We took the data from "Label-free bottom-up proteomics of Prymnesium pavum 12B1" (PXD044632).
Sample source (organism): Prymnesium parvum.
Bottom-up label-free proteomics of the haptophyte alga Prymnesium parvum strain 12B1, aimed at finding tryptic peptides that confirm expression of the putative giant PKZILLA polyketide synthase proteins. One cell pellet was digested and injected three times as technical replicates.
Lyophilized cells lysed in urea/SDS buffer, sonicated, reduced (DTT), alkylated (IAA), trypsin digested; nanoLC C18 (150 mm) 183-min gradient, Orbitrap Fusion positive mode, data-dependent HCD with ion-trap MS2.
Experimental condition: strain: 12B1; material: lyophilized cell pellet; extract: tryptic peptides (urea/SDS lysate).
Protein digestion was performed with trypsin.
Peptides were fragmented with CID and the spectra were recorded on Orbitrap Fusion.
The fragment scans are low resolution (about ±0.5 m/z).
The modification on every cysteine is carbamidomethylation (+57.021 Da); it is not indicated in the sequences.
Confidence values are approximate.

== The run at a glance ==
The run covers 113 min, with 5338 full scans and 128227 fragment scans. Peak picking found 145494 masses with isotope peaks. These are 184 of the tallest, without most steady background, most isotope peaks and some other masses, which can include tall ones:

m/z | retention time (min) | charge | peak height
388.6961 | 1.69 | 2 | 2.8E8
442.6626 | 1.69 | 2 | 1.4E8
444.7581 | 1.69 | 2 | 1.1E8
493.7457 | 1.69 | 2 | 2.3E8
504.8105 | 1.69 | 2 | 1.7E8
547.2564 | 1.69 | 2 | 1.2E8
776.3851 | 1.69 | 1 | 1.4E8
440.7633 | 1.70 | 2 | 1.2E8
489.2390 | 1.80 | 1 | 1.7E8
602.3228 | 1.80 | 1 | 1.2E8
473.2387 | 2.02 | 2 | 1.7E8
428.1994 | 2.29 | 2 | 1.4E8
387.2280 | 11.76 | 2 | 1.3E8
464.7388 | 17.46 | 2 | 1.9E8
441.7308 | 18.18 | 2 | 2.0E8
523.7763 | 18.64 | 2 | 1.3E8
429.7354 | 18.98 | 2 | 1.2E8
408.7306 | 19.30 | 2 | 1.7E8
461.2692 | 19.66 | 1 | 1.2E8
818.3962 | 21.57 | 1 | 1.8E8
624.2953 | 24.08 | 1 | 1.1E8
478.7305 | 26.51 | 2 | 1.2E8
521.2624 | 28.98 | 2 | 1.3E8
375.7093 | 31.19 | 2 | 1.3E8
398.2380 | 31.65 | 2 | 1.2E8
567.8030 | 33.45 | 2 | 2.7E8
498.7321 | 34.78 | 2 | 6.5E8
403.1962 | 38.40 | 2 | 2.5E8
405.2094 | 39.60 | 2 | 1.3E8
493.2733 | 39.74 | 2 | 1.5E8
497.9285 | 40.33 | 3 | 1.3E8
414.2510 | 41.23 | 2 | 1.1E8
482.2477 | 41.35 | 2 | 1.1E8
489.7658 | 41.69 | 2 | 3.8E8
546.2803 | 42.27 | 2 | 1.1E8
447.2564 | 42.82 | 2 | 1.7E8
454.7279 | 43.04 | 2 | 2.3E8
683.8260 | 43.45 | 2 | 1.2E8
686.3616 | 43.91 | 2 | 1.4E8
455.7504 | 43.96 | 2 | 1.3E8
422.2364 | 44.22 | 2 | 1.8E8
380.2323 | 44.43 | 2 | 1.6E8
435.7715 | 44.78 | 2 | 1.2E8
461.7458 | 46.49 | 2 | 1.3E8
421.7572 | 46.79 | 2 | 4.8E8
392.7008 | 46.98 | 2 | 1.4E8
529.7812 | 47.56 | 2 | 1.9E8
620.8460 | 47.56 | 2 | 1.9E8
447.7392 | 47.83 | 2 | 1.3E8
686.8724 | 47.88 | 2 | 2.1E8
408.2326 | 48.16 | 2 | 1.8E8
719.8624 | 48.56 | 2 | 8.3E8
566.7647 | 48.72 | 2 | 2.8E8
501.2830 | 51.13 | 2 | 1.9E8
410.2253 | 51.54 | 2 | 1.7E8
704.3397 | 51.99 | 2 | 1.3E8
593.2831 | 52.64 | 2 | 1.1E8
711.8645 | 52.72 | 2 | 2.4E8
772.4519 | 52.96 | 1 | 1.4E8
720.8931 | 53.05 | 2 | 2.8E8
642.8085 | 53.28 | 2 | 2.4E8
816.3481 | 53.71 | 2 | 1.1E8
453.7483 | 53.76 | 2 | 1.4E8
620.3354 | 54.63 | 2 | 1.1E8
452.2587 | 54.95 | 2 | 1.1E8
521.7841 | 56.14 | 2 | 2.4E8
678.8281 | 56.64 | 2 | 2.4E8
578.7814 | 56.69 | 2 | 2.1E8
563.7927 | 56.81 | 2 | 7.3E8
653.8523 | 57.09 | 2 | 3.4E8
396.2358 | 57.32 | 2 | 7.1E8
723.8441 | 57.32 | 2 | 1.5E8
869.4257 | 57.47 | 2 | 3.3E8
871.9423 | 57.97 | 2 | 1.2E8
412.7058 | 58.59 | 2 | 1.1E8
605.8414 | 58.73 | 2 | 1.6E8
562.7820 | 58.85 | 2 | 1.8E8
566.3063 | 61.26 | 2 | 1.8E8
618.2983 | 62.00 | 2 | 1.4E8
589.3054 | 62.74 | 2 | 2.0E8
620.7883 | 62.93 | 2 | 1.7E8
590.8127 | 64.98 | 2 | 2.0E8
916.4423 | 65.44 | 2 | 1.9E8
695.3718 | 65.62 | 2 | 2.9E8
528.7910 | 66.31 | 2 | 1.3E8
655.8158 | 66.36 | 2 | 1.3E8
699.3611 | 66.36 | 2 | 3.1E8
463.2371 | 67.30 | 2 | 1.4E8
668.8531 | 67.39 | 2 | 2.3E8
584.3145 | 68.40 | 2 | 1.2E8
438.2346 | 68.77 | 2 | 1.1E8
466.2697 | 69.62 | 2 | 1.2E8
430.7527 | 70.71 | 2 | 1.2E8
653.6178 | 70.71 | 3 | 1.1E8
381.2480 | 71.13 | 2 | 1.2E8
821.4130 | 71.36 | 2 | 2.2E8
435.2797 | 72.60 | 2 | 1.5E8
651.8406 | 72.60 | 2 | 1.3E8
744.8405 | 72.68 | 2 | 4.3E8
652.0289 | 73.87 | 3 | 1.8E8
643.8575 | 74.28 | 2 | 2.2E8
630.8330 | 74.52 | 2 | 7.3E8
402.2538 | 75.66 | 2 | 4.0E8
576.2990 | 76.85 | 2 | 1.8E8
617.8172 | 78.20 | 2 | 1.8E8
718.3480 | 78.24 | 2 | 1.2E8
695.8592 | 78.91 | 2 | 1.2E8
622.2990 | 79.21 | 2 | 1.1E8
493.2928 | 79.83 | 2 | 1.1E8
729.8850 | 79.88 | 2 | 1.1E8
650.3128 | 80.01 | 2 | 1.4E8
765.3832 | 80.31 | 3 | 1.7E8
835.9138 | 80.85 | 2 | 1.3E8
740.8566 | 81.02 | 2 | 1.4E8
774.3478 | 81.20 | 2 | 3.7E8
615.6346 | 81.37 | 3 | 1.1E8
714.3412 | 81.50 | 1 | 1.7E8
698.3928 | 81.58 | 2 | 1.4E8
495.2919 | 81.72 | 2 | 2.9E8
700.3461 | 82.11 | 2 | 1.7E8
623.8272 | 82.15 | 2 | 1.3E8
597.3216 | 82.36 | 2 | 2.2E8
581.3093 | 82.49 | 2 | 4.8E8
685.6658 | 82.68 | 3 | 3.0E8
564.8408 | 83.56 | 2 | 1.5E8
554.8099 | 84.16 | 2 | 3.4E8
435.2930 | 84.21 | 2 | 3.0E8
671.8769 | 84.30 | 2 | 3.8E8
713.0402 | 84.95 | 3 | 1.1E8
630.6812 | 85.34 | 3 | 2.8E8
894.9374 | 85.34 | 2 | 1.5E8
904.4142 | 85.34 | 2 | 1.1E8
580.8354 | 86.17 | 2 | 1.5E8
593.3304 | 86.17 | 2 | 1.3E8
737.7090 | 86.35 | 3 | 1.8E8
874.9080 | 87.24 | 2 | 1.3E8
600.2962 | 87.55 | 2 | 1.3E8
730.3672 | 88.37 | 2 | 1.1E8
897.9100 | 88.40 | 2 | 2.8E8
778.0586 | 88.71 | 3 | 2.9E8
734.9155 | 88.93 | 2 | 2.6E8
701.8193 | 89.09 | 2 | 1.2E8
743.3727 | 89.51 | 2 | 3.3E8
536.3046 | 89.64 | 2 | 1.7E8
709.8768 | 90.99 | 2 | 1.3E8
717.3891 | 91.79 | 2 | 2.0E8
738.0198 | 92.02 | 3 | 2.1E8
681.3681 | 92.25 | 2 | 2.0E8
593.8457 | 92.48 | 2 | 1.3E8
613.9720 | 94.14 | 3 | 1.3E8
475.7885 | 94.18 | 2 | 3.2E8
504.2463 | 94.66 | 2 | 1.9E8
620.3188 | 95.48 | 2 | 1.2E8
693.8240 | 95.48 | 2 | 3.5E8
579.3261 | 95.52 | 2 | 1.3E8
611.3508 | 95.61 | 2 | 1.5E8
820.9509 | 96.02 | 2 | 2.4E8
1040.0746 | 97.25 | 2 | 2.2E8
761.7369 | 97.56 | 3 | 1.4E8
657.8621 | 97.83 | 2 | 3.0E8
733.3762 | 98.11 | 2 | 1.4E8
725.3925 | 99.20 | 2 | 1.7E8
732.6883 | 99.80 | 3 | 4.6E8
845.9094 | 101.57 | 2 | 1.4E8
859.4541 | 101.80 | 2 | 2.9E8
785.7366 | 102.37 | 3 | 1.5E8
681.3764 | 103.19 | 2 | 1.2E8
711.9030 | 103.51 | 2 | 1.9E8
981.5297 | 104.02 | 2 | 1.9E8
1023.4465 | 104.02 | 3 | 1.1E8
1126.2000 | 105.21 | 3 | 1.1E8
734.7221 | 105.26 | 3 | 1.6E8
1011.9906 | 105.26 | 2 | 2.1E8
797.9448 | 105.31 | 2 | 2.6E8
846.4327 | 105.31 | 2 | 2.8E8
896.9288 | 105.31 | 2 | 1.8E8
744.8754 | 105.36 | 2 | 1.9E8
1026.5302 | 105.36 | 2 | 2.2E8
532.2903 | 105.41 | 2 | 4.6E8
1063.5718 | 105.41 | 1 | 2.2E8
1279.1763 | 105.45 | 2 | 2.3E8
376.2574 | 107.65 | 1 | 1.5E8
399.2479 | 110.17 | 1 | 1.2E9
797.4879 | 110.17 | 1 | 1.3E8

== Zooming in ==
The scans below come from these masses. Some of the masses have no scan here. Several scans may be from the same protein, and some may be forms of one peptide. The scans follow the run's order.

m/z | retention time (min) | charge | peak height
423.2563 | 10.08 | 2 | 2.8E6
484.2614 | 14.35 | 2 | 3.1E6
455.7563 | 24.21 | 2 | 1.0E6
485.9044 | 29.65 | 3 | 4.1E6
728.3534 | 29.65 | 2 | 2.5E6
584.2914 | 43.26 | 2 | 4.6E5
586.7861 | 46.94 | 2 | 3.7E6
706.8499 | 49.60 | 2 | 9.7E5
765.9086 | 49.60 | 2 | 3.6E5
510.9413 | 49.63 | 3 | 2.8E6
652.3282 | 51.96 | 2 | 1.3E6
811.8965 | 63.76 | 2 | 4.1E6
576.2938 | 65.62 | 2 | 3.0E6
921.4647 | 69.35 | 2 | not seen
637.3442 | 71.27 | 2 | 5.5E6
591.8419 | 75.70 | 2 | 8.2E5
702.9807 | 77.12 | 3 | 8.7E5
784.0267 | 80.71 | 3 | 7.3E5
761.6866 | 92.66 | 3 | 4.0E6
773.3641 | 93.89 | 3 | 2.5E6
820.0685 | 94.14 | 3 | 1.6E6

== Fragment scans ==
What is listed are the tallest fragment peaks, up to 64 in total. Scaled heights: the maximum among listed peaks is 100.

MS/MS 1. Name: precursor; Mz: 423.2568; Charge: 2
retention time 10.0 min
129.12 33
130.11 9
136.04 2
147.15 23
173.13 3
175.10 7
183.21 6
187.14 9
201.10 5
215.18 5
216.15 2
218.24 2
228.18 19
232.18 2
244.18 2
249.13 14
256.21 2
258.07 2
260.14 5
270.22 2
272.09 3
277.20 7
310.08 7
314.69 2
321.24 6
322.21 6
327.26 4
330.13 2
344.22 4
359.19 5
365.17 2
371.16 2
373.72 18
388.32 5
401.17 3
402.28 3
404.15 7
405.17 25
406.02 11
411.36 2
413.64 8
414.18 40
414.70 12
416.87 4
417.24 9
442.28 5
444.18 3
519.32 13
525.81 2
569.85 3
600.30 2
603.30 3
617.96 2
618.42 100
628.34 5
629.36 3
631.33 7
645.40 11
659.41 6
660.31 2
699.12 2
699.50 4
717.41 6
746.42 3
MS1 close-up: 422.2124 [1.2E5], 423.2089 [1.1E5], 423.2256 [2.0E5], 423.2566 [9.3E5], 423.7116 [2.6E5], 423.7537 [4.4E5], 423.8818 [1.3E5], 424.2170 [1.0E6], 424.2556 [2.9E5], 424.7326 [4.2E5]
Top candidate: VKVDSVAK (prob. 0.98)
From: CCT-beta (AB1Y20_021935, A0AB34JHG8)
Fragment matches: 129.12 is y1-H2O, 147.15 is y1, 201.10 is y2-NH3, 218.24 is y2, 228.18 is b2, 327.26 is b3, 373.72 is y7++, 414.18 is prec-H2O++, 442.28 is b4, 519.32 is y5, 618.42 is y6, 628.34 is b6, 629.36 is b6 M+1, 699.50 is b7, 746.42 is y7

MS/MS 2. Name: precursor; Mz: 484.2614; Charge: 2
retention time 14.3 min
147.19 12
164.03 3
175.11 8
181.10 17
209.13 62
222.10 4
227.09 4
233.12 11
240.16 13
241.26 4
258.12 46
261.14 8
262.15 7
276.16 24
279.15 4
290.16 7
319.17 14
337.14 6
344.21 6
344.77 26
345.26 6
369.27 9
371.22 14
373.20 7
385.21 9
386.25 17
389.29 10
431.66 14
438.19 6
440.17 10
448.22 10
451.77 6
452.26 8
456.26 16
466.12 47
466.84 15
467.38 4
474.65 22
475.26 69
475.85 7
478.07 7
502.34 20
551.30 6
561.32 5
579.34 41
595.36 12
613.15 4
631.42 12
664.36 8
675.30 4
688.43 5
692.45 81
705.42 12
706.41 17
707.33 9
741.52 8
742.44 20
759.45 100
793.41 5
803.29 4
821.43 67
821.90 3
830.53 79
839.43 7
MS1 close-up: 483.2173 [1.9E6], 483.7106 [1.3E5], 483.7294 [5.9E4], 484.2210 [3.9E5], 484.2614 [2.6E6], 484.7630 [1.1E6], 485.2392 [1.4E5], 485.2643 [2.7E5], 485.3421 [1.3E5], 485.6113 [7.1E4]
Top candidate: HAQELIEK (prob. 0.99)
From: CCT-beta (AB1Y20_021935, A0AB34JHG8)
Fragment matches: 147.19 is y1, 181.10 is a2, 209.13 is b2, 258.12 is y2-H2O, 276.16 is y2, 319.17 is b3-H2O, 337.14 is b3, 371.22 is y3-H2O or y6-H2O++, 389.29 is y3, 438.19 is a4, 448.22 is b4-H2O, 466.12 is b4, 475.26 is prec-H2O++, 502.34 is y4, 551.30 is a5, 561.32 is b5-H2O, 579.34 is b5, 631.42 is y5, 664.36 is a6, 675.30 is b6-NH3, 692.45 is b6, 742.44 is y6-NH3, 759.45 is y6, 793.41 is a7, 821.43 is b7, 830.53 is y7

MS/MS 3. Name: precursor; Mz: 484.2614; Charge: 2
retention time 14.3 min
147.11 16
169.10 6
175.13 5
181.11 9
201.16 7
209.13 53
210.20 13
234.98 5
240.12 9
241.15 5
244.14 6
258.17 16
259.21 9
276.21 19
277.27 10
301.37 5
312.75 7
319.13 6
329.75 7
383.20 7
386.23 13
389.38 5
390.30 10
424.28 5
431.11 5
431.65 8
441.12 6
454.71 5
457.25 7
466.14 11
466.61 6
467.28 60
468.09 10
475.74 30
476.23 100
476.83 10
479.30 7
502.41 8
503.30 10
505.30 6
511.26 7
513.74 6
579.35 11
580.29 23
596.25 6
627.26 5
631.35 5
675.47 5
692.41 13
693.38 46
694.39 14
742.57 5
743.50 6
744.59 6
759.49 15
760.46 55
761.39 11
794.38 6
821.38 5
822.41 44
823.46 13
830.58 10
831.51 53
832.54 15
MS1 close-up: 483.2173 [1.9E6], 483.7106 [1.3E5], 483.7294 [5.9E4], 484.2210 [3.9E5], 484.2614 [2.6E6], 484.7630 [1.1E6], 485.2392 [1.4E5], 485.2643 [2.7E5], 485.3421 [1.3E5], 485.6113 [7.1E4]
Same precursor as scan 2 and at about the same time. Shared peaks include scan 2's b7, y1, y2, y3, y4, y5, y6 and y7.
Top candidate: HAQELIEK (prob. 0.99)
From: CCT-beta (AB1Y20_021935, A0AB34JHG8)
Fragment matches: 147.11 is y1, 181.11 is a2, 209.13 is b2, 258.17 is y2-H2O, 276.21 is y2, 319.13 is b3-H2O, 389.38 is y3, 466.14 is b4, 476.23 is prec-NH3++, 502.41 is y4, 579.35 is b5, 631.35 is y5, 675.47 is b6-NH3, 692.41 is b6, 759.49 is y6, 821.38 is b7, 830.58 is y7

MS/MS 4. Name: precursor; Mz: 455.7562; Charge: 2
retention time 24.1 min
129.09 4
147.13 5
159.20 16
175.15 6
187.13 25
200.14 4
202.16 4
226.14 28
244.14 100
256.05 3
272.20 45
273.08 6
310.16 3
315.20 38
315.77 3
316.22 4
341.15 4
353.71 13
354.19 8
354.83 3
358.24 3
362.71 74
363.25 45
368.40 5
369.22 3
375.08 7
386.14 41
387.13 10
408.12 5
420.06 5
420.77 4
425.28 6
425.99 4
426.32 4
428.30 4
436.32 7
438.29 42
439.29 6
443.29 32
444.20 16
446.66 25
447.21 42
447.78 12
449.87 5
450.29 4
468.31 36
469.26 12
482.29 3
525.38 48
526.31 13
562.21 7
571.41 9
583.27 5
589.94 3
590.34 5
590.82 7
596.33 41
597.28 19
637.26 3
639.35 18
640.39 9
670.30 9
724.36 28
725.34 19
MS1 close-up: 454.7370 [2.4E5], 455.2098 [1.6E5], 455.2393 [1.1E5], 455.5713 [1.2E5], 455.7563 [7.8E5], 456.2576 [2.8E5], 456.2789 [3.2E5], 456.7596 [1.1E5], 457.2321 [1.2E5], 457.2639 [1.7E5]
Top candidate: SVQAGPVPR (prob. 0.99)
From: Nuclear protein localization protein 4 homolog (AB1Y20_017399, A0AB34JLH6)
Fragment matches: 159.20 is a2, 175.15 is y1, 187.13 is b2, 272.20 is y2, 315.20 is b3, 354.19 is y3-NH3, 358.24 is a4, 362.71 is y7++, 386.14 is b4, 387.13 is b4 M+1, 425.28 is b5-H2O, 443.29 is b5, 446.66 is prec-H2O++, 450.29 is y4-H2O, 468.31 is y4, 469.26 is y4 M+1, 525.38 is y5, 526.31 is y5 M+1, 596.33 is y6, 597.28 is y6 M+1, 639.35 is b7, 640.39 is b7 M+1, 724.36 is y7

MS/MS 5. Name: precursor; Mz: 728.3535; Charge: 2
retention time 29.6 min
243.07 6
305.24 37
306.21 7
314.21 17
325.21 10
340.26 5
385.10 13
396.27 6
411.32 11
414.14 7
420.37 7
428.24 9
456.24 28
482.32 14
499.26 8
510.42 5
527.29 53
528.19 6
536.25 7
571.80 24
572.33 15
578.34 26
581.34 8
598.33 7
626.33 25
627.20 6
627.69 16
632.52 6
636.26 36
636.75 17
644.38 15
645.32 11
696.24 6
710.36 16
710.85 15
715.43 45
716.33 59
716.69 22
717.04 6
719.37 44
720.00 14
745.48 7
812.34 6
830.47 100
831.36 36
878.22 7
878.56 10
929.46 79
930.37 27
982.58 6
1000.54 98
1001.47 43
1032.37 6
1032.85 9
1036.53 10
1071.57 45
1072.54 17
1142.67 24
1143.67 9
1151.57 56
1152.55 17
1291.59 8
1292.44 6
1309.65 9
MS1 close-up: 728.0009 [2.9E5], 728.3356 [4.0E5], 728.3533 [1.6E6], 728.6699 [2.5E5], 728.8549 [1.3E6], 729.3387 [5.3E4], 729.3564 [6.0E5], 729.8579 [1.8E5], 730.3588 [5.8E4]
Top candidate: ALEAAAVDHSADSAK (prob. 0.99)
From: CCT-beta (AB1Y20_021935, A0AB34JHG8)
Fragment matches: 305.24 is y3, 314.21 is b3, 420.37 is y4, 428.24 is a5, 456.24 is b5, 499.26 is a6, 527.29 is b6, 528.19 is b6 M+1, 536.25 is y11++, 571.80 is y12++, 578.34 is y6, 598.33 is a7, 626.33 is b7, 627.20 is b7 M+1, 636.26 is y13++, 715.43 is y7, 719.37 is prec-H2O++, 812.34 is y8-H2O, 830.47 is y8, 831.36 is y8 M+1, 878.56 is b9, 929.46 is y9, 930.37 is y9 M+1, 982.58 is y10-H2O, 1000.54 is y10, 1001.47 is y10 M+1, 1036.53 is b11, 1071.57 is y11, 1072.54 is y11 M+1, 1142.67 is y12, 1143.67 is y12 M+1, 1151.57 is b12, 1152.55 is b12 M+1, 1291.59 is b14-H2O, 1292.44 is b14-H2O M+1, 1309.65 is b14

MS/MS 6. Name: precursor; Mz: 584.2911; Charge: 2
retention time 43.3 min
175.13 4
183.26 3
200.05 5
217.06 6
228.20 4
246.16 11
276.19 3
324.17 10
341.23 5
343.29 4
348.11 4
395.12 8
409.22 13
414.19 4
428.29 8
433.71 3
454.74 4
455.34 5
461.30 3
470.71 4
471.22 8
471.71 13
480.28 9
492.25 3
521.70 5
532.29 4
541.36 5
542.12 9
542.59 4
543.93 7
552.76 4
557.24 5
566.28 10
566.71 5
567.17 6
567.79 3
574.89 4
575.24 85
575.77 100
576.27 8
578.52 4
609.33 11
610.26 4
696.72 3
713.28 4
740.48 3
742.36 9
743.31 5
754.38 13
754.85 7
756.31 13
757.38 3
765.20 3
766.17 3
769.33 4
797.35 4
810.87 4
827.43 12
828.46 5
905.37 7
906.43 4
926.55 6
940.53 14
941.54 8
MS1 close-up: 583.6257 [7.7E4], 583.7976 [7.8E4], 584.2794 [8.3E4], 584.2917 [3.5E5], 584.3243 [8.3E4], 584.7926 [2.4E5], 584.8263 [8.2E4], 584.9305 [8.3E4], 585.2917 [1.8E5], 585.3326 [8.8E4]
Top candidate: QVLAM[Oxidation]EAYAR (prob. 0.99)
From: CCT-beta (AB1Y20_021935, A0AB34JHG8)
Fragment matches: 175.13 is y1, 246.16 is y2, 324.17 is b3-NH3, 341.23 is b3, 409.22 is y3, 414.19 is y7++, 471.22 is y8++, 480.28 is y4, 541.36 is b5-H2O, 575.77 is prec-H2O++, 609.33 is y5, 610.26 is y5 M+1, 742.36 is b7-NH3, 743.31 is b7-NH3 M+1, 756.31 is y6, 757.38 is y6 M+1, 827.43 is y7, 828.46 is y7 M+1, 905.37 is b8-NH3, 906.43 is b8-NH3 M+1, 940.53 is y8, 941.54 is y8 M+1

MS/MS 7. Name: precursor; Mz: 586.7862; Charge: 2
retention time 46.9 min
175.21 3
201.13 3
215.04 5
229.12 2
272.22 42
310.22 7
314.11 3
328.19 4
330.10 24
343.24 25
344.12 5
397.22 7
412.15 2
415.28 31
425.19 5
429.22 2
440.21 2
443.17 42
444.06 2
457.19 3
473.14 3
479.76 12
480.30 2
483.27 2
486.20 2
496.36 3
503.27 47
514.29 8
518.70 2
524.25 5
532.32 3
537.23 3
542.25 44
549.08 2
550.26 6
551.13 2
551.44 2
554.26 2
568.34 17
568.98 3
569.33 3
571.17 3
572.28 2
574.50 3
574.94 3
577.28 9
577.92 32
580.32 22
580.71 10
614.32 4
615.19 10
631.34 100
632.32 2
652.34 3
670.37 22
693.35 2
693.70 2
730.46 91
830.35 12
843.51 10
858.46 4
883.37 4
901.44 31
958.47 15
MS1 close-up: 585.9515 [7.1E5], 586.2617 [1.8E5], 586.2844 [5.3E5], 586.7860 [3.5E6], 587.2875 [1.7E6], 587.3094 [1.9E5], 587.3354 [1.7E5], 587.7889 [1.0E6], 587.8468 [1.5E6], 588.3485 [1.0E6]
Top candidate: VDDIVQCAPR (prob. 0.99)
From: CCT-beta (AB1Y20_021935, A0AB34JHG8)
Fragment matches: 175.21 is y1, 215.04 is b2, 272.22 is y2, 330.10 is b3, 343.24 is y3, 415.28 is a4, 425.19 is b4-H2O, 443.17 is b4, 444.06 is b4 M+1, 479.76 is y8++, 486.20 is y4-NH3, 503.27 is y4, 514.29 is a5, 524.25 is b5-H2O, 537.23 is y9++, 542.25 is b5, 577.92 is prec-H2O++, 614.32 is y5-NH3, 631.34 is y5, 632.32 is y5 M+1, 652.34 is b6-H2O, 670.37 is b6, 730.46 is y6, 830.35 is b7, 843.51 is y7, 883.37 is b8-H2O, 901.44 is b8, 958.47 is y8

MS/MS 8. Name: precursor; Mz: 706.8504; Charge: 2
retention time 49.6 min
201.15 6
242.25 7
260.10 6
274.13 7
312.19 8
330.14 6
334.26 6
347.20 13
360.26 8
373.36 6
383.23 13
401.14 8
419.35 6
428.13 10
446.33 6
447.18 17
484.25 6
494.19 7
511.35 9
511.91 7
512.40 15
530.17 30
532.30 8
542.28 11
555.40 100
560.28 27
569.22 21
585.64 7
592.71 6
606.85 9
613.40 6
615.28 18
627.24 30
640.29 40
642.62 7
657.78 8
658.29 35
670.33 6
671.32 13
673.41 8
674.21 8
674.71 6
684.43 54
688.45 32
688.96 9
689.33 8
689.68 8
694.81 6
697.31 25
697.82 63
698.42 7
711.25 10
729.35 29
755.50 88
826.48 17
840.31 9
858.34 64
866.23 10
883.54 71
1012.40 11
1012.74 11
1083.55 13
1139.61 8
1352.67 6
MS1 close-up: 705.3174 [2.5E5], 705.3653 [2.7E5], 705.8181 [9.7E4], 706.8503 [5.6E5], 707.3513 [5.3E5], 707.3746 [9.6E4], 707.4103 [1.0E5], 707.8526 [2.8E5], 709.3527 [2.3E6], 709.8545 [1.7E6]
Top candidate: EAEAEGAAEPALVR (prob. 0.99)
From: Uncharacterized protein (AB1Y20_013498, A0AB34IF98)
Fragment matches: 201.15 is b2, 274.13 is y2, 312.19 is b3-H2O, 330.14 is b3, 383.23 is b4-H2O, 401.14 is b4, 530.17 is b5, 542.28 is y11++, 555.40 is y5, 569.22 is b6-H2O, 606.85 is y12++, 640.29 is b7-H2O, 642.62 is y13++, 658.29 is b7, 684.43 is y6, 697.82 is prec-H2O++, 711.25 is b8-H2O, 729.35 is b8, 755.50 is y7, 826.48 is y8, 840.31 is b9-H2O, 858.34 is b9, 883.54 is y9, 1012.74 is y10, 1083.55 is y11, 1139.61 is b12

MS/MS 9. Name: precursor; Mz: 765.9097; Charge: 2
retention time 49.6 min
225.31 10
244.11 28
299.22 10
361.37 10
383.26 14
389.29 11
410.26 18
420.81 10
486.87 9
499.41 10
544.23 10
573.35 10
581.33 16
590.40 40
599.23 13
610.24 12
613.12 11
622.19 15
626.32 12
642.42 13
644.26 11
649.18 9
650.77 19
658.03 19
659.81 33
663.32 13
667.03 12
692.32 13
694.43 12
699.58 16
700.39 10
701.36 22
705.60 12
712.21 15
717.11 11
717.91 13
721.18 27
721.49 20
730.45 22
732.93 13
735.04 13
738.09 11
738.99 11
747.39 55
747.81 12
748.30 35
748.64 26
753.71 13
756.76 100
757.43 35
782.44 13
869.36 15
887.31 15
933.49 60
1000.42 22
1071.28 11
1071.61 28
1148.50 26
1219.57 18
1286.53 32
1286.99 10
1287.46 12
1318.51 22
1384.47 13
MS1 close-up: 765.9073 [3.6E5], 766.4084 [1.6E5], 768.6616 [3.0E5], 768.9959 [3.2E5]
Top candidate: VLVANTPMDTDKVK (prob. 0.99)
From: CCT-beta (AB1Y20_021935, A0AB34JHG8)
Fragment matches: 383.26 is b4, 573.35 is y5-NH3, 581.33 is b6-NH3, 590.40 is y5, 610.24 is y11++, 659.81 is y12++, 756.76 is prec-H2O++, 933.49 is y8, 1148.50 is y10, 1219.57 is y11, 1318.51 is y12

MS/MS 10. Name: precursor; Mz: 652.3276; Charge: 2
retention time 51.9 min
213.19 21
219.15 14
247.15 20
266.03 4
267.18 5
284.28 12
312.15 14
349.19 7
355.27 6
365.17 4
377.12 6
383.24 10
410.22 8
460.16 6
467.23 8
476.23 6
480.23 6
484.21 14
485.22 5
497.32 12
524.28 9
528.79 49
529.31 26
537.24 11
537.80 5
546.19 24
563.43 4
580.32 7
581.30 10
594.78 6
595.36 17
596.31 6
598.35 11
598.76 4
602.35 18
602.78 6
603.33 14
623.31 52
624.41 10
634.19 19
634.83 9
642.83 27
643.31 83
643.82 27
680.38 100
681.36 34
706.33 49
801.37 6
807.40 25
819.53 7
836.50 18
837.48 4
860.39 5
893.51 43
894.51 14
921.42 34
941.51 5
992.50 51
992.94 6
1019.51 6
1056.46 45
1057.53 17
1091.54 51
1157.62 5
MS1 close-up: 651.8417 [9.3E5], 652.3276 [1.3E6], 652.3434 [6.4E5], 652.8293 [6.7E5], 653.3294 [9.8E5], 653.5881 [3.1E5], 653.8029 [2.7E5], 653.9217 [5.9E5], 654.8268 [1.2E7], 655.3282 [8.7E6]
Against scan 9, the neutral mass is about 227.16 Da lighter. Shared peaks include scan 9's b4. Moved by the same mass, divided by the ion's charge: that scan's y8 to 706.33 (y6 here), y10 to 921.42 (y8 here), y11 to 992.50 (y9 here), y12 to 1091.54 (y10 here), y12++ to 546.19 (y10++ here).
Top candidate: VLVANTPMDTDK (prob. 0.99)
From: CCT-beta (AB1Y20_021935, A0AB34JHG8)
Fragment matches: 213.19 is b2, 284.28 is a3, 312.15 is b3, 355.27 is a4, 365.17 is b4-H2O, 383.24 is b4, 460.16 is y4-H2O, 480.23 is b5-NH3, 497.32 is b5, 537.24 is y10-H2O++, 546.19 is y10++, 580.32 is b6-H2O, 581.30 is b6-NH3, 598.35 is b6, 602.78 is y11++, 643.31 is prec-H2O++, 706.33 is y6, 807.40 is y7, 921.42 is y8, 941.51 is b9, 992.50 is y9, 1091.54 is y10, 1157.62 is b11

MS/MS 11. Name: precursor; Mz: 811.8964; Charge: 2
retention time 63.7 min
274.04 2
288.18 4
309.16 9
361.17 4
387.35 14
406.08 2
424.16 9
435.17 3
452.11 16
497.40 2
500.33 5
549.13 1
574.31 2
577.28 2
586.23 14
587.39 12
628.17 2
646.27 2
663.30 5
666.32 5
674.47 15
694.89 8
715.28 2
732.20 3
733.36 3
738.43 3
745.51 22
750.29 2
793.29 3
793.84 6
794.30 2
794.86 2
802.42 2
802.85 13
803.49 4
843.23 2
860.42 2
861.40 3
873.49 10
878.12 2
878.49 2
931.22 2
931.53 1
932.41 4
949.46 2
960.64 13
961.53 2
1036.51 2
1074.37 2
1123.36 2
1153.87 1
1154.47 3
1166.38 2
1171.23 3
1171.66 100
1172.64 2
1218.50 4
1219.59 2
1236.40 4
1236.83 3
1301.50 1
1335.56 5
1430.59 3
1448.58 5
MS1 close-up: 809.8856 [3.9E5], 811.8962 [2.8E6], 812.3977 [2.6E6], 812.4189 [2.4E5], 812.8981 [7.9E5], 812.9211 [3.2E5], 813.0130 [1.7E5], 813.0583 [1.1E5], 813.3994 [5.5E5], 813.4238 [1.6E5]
Top candidate: FSGCPNSQASSIVIR (prob. 0.99)
From: CCT-beta (AB1Y20_021935, A0AB34JHG8)
Fragment matches: 274.04 is b3-H2O, 288.18 is y2, 387.35 is y3, 424.16 is a4, 435.17 is b4-NH3, 452.11 is b4, 500.33 is y4, 586.23 is y11++, 587.39 is y5, 663.30 is b6, 666.32 is y12++, 674.47 is y6, 694.89 is y13++, 732.20 is b7-H2O, 738.43 is y14++, 745.51 is y7, 750.29 is b7, 802.85 is prec-H2O++, 860.42 is b8-H2O, 861.40 is b8-NH3, 873.49 is y8, 932.41 is b9-NH3, 949.46 is b9, 960.64 is y9, 961.53 is y9 M+1, 1123.36 is b11, 1171.66 is y11, 1172.64 is y11 M+1, 1218.50 is b12-H2O, 1236.40 is b12, 1335.56 is b13, 1430.59 is b14-H2O, 1448.58 is b14

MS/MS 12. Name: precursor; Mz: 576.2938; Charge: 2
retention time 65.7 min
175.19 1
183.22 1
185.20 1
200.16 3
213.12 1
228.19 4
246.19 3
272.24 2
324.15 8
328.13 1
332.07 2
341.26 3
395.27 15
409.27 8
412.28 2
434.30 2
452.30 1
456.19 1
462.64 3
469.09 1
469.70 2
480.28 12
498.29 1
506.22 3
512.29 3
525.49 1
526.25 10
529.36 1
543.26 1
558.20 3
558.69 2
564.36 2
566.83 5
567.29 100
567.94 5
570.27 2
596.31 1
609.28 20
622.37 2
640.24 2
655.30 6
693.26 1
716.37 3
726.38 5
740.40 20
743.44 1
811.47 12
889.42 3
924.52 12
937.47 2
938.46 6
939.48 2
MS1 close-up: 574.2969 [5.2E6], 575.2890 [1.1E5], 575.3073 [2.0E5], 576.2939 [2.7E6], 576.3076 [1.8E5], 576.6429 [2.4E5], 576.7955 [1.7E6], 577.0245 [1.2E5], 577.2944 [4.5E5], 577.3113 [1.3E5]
Compared with scan 6, this peptide measures about 15.99 Da lighter. Recurring here: that scan's b3, y1, y2, y3, y4 and y5. Moved by the same mass: scan 6's y6 to 740.40, y7 to 811.47, y8 to 924.52.
Top candidate: QVLAMEAYAR (prob. 0.99)
From: CCT-beta (AB1Y20_021935, A0AB34JHG8)
Fragment matches: 175.19 is y1, 200.16 is a2, 246.19 is y2, 324.15 is b3-NH3, 341.26 is b3, 395.27 is b4-NH3, 409.27 is y3, 412.28 is b4, 480.28 is y4, 512.29 is y9++, 526.25 is b5-NH3, 567.29 is prec-H2O++, 609.28 is y5, 655.30 is b6-NH3, 726.38 is b7-NH3, 740.40 is y6, 743.44 is b7, 811.47 is y7, 889.42 is b8-NH3, 924.52 is y8

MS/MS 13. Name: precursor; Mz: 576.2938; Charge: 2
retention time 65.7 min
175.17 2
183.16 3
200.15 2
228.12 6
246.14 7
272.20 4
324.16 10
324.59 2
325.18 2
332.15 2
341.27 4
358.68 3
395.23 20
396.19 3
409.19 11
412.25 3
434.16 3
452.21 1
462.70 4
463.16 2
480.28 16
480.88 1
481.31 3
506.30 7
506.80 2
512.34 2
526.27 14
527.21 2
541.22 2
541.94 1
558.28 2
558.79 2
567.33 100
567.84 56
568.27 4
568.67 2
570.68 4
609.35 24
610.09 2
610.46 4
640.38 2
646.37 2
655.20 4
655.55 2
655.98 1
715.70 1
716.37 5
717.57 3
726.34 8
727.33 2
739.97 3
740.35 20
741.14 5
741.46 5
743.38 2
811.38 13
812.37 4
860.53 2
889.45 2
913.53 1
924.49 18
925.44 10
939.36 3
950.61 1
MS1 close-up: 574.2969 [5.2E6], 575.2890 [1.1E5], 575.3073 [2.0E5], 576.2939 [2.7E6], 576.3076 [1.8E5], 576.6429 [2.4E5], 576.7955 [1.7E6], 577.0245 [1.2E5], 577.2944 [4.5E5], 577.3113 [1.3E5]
Same precursor as scan 12 and at about the same time. Recurring here: scan 12's y2, y3, y4, y5, y6, y7, y8 and y9++.
Top candidate: QVLAMEAYAR (prob. 0.99)
From: CCT-beta (AB1Y20_021935, A0AB34JHG8)
Fragment matches: 175.17 is y1, 200.15 is a2, 246.14 is y2, 324.16 is b3-NH3, 341.27 is b3, 395.23 is b4-NH3, 396.19 is b4-NH3 M+1, 409.19 is y3, 412.25 is b4, 462.70 is y8++, 480.28 is y4, 512.34 is y9++, 526.27 is b5-NH3, 527.21 is b5-NH3 M+1, 567.33 is prec-H2O++, 609.35 is y5, 726.34 is b7-NH3, 727.33 is b7-NH3 M+1, 740.35 is y6, 743.38 is b7, 811.38 is y7, 812.37 is y7 M+1, 889.45 is b8-NH3, 924.49 is y8, 925.44 is y8 M+1

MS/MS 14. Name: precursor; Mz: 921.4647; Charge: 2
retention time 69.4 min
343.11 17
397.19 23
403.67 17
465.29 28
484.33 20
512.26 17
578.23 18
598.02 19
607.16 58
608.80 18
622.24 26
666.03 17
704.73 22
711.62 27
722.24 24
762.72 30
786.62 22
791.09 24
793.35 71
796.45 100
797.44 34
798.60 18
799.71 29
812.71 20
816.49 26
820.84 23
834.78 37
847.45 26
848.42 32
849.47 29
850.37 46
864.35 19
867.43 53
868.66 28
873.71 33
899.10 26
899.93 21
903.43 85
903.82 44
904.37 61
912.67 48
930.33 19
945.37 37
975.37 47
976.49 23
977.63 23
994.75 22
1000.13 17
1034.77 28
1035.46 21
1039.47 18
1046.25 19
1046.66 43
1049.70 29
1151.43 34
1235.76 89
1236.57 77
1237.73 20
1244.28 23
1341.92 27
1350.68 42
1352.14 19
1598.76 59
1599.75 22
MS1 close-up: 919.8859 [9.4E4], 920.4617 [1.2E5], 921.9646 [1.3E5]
Top candidate: AASVYDPAEAAPTPSAVPK (prob. 0.99)
From: Non-specific serine/threonine protein kinase (AB1Y20_018797, A0AB34JPI8)
Fragment matches: 343.11 is y3, 397.19 is y4-NH3, 484.33 is y5-NH3, 607.16 is b6, 796.45 is y8, 797.44 is y8 M+1, 850.37 is y17++, 867.43 is y9, 912.67 is prec-H2O++, 975.37 is b10, 976.49 is b10 M+1, 1046.66 is b11, 1235.76 is y13, 1236.57 is y13 M+1, 1350.68 is y14, 1598.76 is b17, 1599.75 is b17 M+1

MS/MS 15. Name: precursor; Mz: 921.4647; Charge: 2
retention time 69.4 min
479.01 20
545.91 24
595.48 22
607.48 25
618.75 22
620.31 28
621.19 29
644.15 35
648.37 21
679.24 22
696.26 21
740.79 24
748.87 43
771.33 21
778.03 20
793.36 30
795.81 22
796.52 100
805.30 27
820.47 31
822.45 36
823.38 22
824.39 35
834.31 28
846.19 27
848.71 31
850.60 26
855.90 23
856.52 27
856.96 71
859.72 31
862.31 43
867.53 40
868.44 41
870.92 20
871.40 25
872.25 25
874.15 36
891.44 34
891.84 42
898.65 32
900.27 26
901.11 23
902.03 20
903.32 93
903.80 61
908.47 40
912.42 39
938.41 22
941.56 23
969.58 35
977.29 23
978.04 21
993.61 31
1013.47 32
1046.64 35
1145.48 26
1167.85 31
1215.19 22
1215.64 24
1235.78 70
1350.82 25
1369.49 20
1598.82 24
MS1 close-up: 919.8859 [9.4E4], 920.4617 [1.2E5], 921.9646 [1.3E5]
Same precursor as scan 14 and at about the same time. Shared peaks include that scan's b6, b11, b17, y8, y9, y13 and y14.
Top candidate: AASVYDPAEAAPTPSAVPK (prob. 0.90)
From: Non-specific serine/threonine protein kinase (AB1Y20_018797, A0AB34JPI8)
Fragment matches: 607.48 is b6, 618.75 is y13++, 796.52 is y8, 850.60 is y17++ or y9-NH3, 867.53 is y9, 912.42 is prec-H2O++, 938.41 is y10, 1046.64 is b11, 1235.78 is y13, 1350.82 is y14, 1598.82 is b17

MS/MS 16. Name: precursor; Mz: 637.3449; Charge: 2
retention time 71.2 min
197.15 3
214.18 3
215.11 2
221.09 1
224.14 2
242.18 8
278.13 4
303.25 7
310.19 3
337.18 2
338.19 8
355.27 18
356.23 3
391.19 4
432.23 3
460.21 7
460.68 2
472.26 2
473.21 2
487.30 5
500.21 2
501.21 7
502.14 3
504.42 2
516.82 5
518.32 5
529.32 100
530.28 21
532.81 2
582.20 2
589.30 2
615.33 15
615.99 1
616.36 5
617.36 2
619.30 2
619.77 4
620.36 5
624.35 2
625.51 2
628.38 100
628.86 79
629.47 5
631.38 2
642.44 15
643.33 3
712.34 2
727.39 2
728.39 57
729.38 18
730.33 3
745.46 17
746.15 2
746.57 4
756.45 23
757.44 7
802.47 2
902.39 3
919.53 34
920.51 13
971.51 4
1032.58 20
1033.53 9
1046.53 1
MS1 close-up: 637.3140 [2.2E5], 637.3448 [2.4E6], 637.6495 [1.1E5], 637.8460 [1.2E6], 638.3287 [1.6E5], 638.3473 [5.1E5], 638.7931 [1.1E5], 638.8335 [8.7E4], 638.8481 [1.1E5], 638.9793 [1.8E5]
Top candidate: QLIYNLPEQR (prob. 0.99)
From: CCT-beta (AB1Y20_021935, A0AB34JHG8)
Fragment matches: 214.18 is a2, 242.18 is b2, 303.25 is y2, 338.19 is b3-NH3, 355.27 is b3, 356.23 is b3 M+1, 432.23 is y3, 516.82 is y8++, 518.32 is b4, 529.32 is y4, 530.28 is y4 M+1, 615.33 is b5-NH3, 628.38 is prec-H2O++, 642.44 is y5, 643.33 is y5 M+1, 728.39 is b6-NH3, 729.38 is b6-NH3 M+1, 745.46 is b6, 756.45 is y6, 757.44 is y6 M+1, 902.39 is y7-NH3, 919.53 is y7, 920.51 is y7 M+1, 971.51 is b8, 1032.58 is y8, 1033.53 is y8 M+1

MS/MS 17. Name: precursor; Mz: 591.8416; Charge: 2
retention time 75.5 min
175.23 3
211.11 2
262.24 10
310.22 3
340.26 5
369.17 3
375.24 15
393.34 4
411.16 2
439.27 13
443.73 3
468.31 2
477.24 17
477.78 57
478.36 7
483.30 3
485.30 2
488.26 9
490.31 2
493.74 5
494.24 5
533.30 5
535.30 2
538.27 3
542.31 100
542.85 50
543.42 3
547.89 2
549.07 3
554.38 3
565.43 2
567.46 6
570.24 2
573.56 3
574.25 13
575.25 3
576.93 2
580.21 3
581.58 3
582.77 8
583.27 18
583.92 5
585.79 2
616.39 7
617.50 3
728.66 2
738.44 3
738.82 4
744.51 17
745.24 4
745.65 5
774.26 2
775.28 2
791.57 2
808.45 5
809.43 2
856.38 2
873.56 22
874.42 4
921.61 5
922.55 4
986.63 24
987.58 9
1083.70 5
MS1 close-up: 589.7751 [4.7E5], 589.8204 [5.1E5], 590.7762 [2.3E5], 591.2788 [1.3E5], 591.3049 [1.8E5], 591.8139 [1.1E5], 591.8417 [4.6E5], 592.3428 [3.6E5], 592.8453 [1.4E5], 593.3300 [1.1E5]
Top candidate: VPLEQQLLSR (prob. 0.99)
From: Nuclear protein localization protein 4 homolog (AB1Y20_017399, A0AB34JLH6)
Fragment matches: 175.23 is y1, 262.24 is y2, 310.22 is b3, 375.24 is y3, 439.27 is b4, 488.26 is y4, 542.31 is y9++, 567.46 is b5, 582.77 is prec-H2O++, 616.39 is y5, 617.50 is y5 M+1, 744.51 is y6, 791.57 is b7-NH3, 808.45 is b7, 809.43 is b7 M+1, 873.56 is y7, 874.42 is y7 M+1, 921.61 is b8, 922.55 is b8 M+1, 986.63 is y8, 987.58 is y8 M+1, 1083.70 is y9

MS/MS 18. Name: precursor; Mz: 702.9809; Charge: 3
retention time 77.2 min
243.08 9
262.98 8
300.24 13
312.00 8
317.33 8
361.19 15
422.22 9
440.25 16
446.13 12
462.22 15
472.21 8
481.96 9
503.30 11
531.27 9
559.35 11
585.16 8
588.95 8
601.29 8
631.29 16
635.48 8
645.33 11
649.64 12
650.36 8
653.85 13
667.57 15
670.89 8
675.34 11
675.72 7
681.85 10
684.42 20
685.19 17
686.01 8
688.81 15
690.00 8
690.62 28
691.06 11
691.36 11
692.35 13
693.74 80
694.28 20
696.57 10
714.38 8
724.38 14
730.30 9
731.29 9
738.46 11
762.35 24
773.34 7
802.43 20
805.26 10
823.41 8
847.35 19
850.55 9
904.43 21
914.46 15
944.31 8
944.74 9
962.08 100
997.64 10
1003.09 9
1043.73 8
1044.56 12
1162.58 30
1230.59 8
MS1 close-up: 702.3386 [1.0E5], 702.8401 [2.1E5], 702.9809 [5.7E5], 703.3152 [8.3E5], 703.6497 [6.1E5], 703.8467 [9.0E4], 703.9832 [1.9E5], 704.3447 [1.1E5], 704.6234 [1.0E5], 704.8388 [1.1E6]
Top candidate: LADNGIM[Oxidation]SIEHADFDGTER (prob. 0.99)
From: CCT-beta (AB1Y20_021935, A0AB34JHG8)
Fragment matches: 300.24 is b3, 462.22 is y4, 588.95 is y10++, 645.33 is y11++, 688.81 is y12++, 692.35 is b13++, 714.38 is b7-NH3, 724.38 is y6, 731.29 is b7, 762.35 is y13++, 823.41 is b15++, 847.35 is y15++, 904.43 is y16++, 962.08 is y17++, 997.64 is y18++

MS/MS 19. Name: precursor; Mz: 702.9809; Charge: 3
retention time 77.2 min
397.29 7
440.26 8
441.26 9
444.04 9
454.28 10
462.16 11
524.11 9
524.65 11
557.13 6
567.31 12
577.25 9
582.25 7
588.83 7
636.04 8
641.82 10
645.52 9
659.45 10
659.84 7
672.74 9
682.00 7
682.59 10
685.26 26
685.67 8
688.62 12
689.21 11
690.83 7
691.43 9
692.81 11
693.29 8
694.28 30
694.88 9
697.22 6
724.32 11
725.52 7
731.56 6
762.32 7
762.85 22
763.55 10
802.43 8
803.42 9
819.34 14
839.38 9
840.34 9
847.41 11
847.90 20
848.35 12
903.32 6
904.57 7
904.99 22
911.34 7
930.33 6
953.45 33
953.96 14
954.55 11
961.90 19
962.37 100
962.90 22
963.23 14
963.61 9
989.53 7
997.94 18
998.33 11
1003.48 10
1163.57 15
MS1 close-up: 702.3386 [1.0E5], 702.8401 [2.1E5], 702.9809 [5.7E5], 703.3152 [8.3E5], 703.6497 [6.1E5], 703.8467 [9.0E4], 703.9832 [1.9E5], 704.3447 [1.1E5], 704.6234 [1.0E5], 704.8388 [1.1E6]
The same precursor as scan 18 and at about the same time. Shared peaks include that scan's y6, y10++, y11++, y12++, y13++, y15++, y16++ and y17++.
Top candidate: LADNGIM[Oxidation]SIEHADFDGTER (prob. 0.99)
From: CCT-beta (AB1Y20_021935, A0AB34JHG8)
Fragment matches: 397.29 is b4-NH3, 462.16 is y4, 524.65 is y9++, 567.31 is b6-NH3, 577.25 is y5, 588.83 is y10++, 641.82 is y17+++, 645.52 is y11++, 689.21 is y12++, 692.81 is b13++, 697.22 is prec-H2O+++, 724.32 is y6, 731.56 is b7, 762.32 is y13++, 819.34 is y14++, 839.38 is y7, 847.41 is y15++, 904.57 is y16++, 962.37 is y17++

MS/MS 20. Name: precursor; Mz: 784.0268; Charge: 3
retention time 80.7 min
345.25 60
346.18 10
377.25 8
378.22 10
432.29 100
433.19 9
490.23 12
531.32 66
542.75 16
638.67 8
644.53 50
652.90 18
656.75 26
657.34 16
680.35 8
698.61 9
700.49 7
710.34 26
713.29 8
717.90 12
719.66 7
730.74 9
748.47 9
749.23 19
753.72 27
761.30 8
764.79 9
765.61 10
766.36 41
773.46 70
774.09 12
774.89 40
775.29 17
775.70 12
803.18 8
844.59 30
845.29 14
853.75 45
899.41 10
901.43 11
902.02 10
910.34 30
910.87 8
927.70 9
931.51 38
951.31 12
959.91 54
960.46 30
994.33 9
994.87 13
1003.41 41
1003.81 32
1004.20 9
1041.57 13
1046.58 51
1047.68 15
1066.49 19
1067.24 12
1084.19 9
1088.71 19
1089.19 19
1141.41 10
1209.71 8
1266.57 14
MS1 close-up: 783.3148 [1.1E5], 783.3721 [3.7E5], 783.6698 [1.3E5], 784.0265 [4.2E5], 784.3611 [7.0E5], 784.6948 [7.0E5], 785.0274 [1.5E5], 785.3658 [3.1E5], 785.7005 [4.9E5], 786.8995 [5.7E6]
Top candidate: AM[Oxidation]PM[Oxidation]HIADNAGYDSAELVSGLR (prob. 0.99)
From: CCT-beta (AB1Y20_021935, A0AB34JHG8)
Fragment matches: 345.25 is y3, 432.29 is y4, 433.19 is y4 M+1, 531.32 is y5, 542.75 is b10++, 644.53 is y6, 652.90 is b12++, 710.34 is b13++, 713.29 is b6, 766.36 is b7-H2O, 773.46 is y7, 844.59 is y8, 853.75 is b16++, 899.41 is b8, 901.43 is b17-H2O++, 910.34 is b17++, 931.51 is y9, 959.91 is b18++, 1003.41 is b19++, 1046.58 is y10, 1047.68 is y10 M+1, 1066.49 is y20++ or b10-H2O, 1088.71 is b21++, 1141.41 is b11, 1209.71 is y11, 1266.57 is y12

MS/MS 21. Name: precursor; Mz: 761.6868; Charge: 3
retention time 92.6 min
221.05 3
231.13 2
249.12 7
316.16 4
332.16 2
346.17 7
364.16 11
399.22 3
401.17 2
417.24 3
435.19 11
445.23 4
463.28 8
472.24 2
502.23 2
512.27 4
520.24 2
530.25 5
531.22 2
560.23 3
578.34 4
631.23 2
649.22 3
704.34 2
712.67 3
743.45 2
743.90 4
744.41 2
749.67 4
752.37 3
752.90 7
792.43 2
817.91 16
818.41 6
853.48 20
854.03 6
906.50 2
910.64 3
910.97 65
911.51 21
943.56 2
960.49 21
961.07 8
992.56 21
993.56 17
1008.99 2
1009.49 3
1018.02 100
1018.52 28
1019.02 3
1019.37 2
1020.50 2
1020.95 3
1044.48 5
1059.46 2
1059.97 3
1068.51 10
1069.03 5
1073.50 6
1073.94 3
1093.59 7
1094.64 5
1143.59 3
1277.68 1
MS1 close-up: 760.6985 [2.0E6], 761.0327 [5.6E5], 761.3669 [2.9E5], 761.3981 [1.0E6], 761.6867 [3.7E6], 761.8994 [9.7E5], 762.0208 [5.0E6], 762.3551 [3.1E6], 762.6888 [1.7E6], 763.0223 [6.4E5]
Top candidate: FTDVDALNTYVTGHNDELMK (prob. 0.99)
From: Stress-response A/B barrel domain-containing protein (AB1Y20_003962, A0AB34J823)
Fragment matches: 221.05 is a2, 249.12 is b2, 346.17 is b3-H2O, 364.16 is b3, 435.19 is a4, 445.23 is b4-H2O, 463.28 is b4, 520.24 is y4, 560.23 is b5-H2O, 578.34 is b5, 631.23 is b6-H2O, 649.22 is b6, 704.34 is y12++, 817.91 is y14++, 853.48 is y15++, 910.97 is y16++, 943.56 is y8, 960.49 is y17++ or b9-NH3, 1018.02 is y18++, 1044.48 is y9, 1068.51 is y19++, 1143.59 is y10

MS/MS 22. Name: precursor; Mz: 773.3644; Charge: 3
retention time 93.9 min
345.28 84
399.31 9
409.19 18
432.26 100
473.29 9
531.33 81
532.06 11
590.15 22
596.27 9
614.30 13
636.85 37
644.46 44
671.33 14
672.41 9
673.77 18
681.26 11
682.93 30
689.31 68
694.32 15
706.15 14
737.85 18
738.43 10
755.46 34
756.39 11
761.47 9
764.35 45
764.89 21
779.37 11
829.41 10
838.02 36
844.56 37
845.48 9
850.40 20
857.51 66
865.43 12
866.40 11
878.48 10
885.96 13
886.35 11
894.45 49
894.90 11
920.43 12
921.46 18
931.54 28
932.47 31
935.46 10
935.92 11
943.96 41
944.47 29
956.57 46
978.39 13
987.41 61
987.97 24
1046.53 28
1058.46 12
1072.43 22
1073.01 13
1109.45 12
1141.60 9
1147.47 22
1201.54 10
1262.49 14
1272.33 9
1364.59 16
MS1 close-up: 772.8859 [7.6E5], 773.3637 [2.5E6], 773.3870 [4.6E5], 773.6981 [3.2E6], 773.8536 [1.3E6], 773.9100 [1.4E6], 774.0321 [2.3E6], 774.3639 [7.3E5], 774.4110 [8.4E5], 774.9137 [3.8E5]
Against scan 20, the neutral mass is about 31.99 Da lighter. Shared peaks include that scan's y3, y4, y5, y6, y8, y9 and y10. Moved by the same mass, divided by the ion's charge: that scan's b6 to 681.26, b11 to 1109.45, b12++ to 636.85, b13++ to 694.32, b16++ to 838.02.
Top candidate: AMPMHIADNAGYDSAELVSGLR (prob. 0.99)
From: CCT-beta (AB1Y20_021935, A0AB34JHG8)
Fragment matches: 345.28 is y3, 432.26 is y4, 531.33 is y5, 636.85 is b12++, 644.46 is y6, 681.26 is b6, 694.32 is b13++, 737.85 is b14++, 755.46 is y7-H2O, 756.39 is y7-H2O M+1, 764.35 is b15-H2O++, 838.02 is b16++, 844.56 is y8, 845.48 is y8 M+1, 894.45 is b17++, 931.54 is y9, 943.96 is b18++, 987.41 is b19++, 1046.53 is y10, 1058.46 is y20++, 1072.43 is b21++, 1109.45 is b11

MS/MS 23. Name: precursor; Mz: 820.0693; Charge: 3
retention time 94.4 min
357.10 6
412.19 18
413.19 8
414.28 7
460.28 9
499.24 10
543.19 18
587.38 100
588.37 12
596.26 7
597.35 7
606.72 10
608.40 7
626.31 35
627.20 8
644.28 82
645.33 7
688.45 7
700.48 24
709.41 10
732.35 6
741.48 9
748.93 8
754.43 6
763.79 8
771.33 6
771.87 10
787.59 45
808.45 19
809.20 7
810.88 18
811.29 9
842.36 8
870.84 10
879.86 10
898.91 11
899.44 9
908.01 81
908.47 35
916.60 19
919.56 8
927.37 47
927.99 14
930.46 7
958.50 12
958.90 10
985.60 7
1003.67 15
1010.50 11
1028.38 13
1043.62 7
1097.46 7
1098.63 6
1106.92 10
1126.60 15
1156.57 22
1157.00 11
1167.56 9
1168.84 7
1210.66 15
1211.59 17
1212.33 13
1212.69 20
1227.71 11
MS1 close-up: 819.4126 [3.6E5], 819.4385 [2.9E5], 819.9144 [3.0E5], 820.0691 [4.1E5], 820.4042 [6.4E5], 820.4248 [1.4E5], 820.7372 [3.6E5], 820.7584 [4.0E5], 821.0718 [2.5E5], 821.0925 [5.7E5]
Top candidate: unknown

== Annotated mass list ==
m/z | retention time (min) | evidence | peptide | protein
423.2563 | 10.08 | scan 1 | VKVDSVAK | CCT-beta (A0AB34JHG8)
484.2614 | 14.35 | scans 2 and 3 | HAQELIEK | CCT-beta (A0AB34JHG8)
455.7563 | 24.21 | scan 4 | SVQAGPVPR | Nuclear protein localization protein 4 homolog (A0AB34JLH6)
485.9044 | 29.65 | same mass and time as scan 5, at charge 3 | ALEAAAVDHSADSAK | CCT-beta (A0AB34JHG8)
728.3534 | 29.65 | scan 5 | ALEAAAVDHSADSAK | CCT-beta (A0AB34JHG8)
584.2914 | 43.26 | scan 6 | QVLAM[Oxidation]EAYAR | CCT-beta (A0AB34JHG8)
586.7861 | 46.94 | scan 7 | VDDIVQCAPR | CCT-beta (A0AB34JHG8)
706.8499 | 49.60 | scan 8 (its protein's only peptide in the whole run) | EAEAEGAAEPALVR | Uncharacterized protein (A0AB34IF98) (rests on one peptide)
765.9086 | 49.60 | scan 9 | VLVANTPMDTDKVK | CCT-beta (A0AB34JHG8)
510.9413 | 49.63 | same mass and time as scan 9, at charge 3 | VLVANTPMDTDKVK | CCT-beta (A0AB34JHG8)
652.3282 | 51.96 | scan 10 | VLVANTPMDTDK | CCT-beta (A0AB34JHG8)
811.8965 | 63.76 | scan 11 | FSGCPNSQASSIVIR | CCT-beta (A0AB34JHG8)
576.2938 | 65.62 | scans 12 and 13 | QVLAMEAYAR | CCT-beta (A0AB34JHG8)
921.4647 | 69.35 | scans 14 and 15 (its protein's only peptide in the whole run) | AASVYDPAEAAPTPSAVPK | Non-specific serine/threonine protein kinase (A0AB34JPI8) (rests on one peptide)
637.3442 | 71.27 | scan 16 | QLIYNLPEQR | CCT-beta (A0AB34JHG8)
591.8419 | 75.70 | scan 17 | VPLEQQLLSR | Nuclear protein localization protein 4 homolog (A0AB34JLH6)
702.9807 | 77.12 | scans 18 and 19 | LADNGIM[Oxidation]SIEHADFDGTER | CCT-beta (A0AB34JHG8)
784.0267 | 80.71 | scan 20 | AM[Oxidation]PM[Oxidation]HIADNAGYDSAELVSGLR | CCT-beta (A0AB34JHG8)
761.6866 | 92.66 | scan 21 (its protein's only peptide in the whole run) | FTDVDALNTYVTGHNDELMK | Stress-response A/B barrel domain-containing protein (A0AB34J823) (rests on one peptide)
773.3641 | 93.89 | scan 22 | AMPMHIADNAGYDSAELVSGLR | CCT-beta (A0AB34JHG8)
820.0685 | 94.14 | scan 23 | unassigned | -

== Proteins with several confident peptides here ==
- Scans 1, 2, 3, 5, 6, 7, 9, 10, 11, 12, 13, 16, 18, 19, 20 and 22: 11 peptides of CCT-beta (AB1Y20_021935, A0AB34JHG8). These scans cover residues 112-119, 140-154, 238-251, 257-264, 295-323, 363-377, 433-442, 446-467 and 518-527 of its 532 residues.
- Scans 4 and 17: 2 peptides of Nuclear protein localization protein 4 homolog (AB1Y20_017399, A0AB34JLH6). These scans cover residues 36-54 of its 436 residues.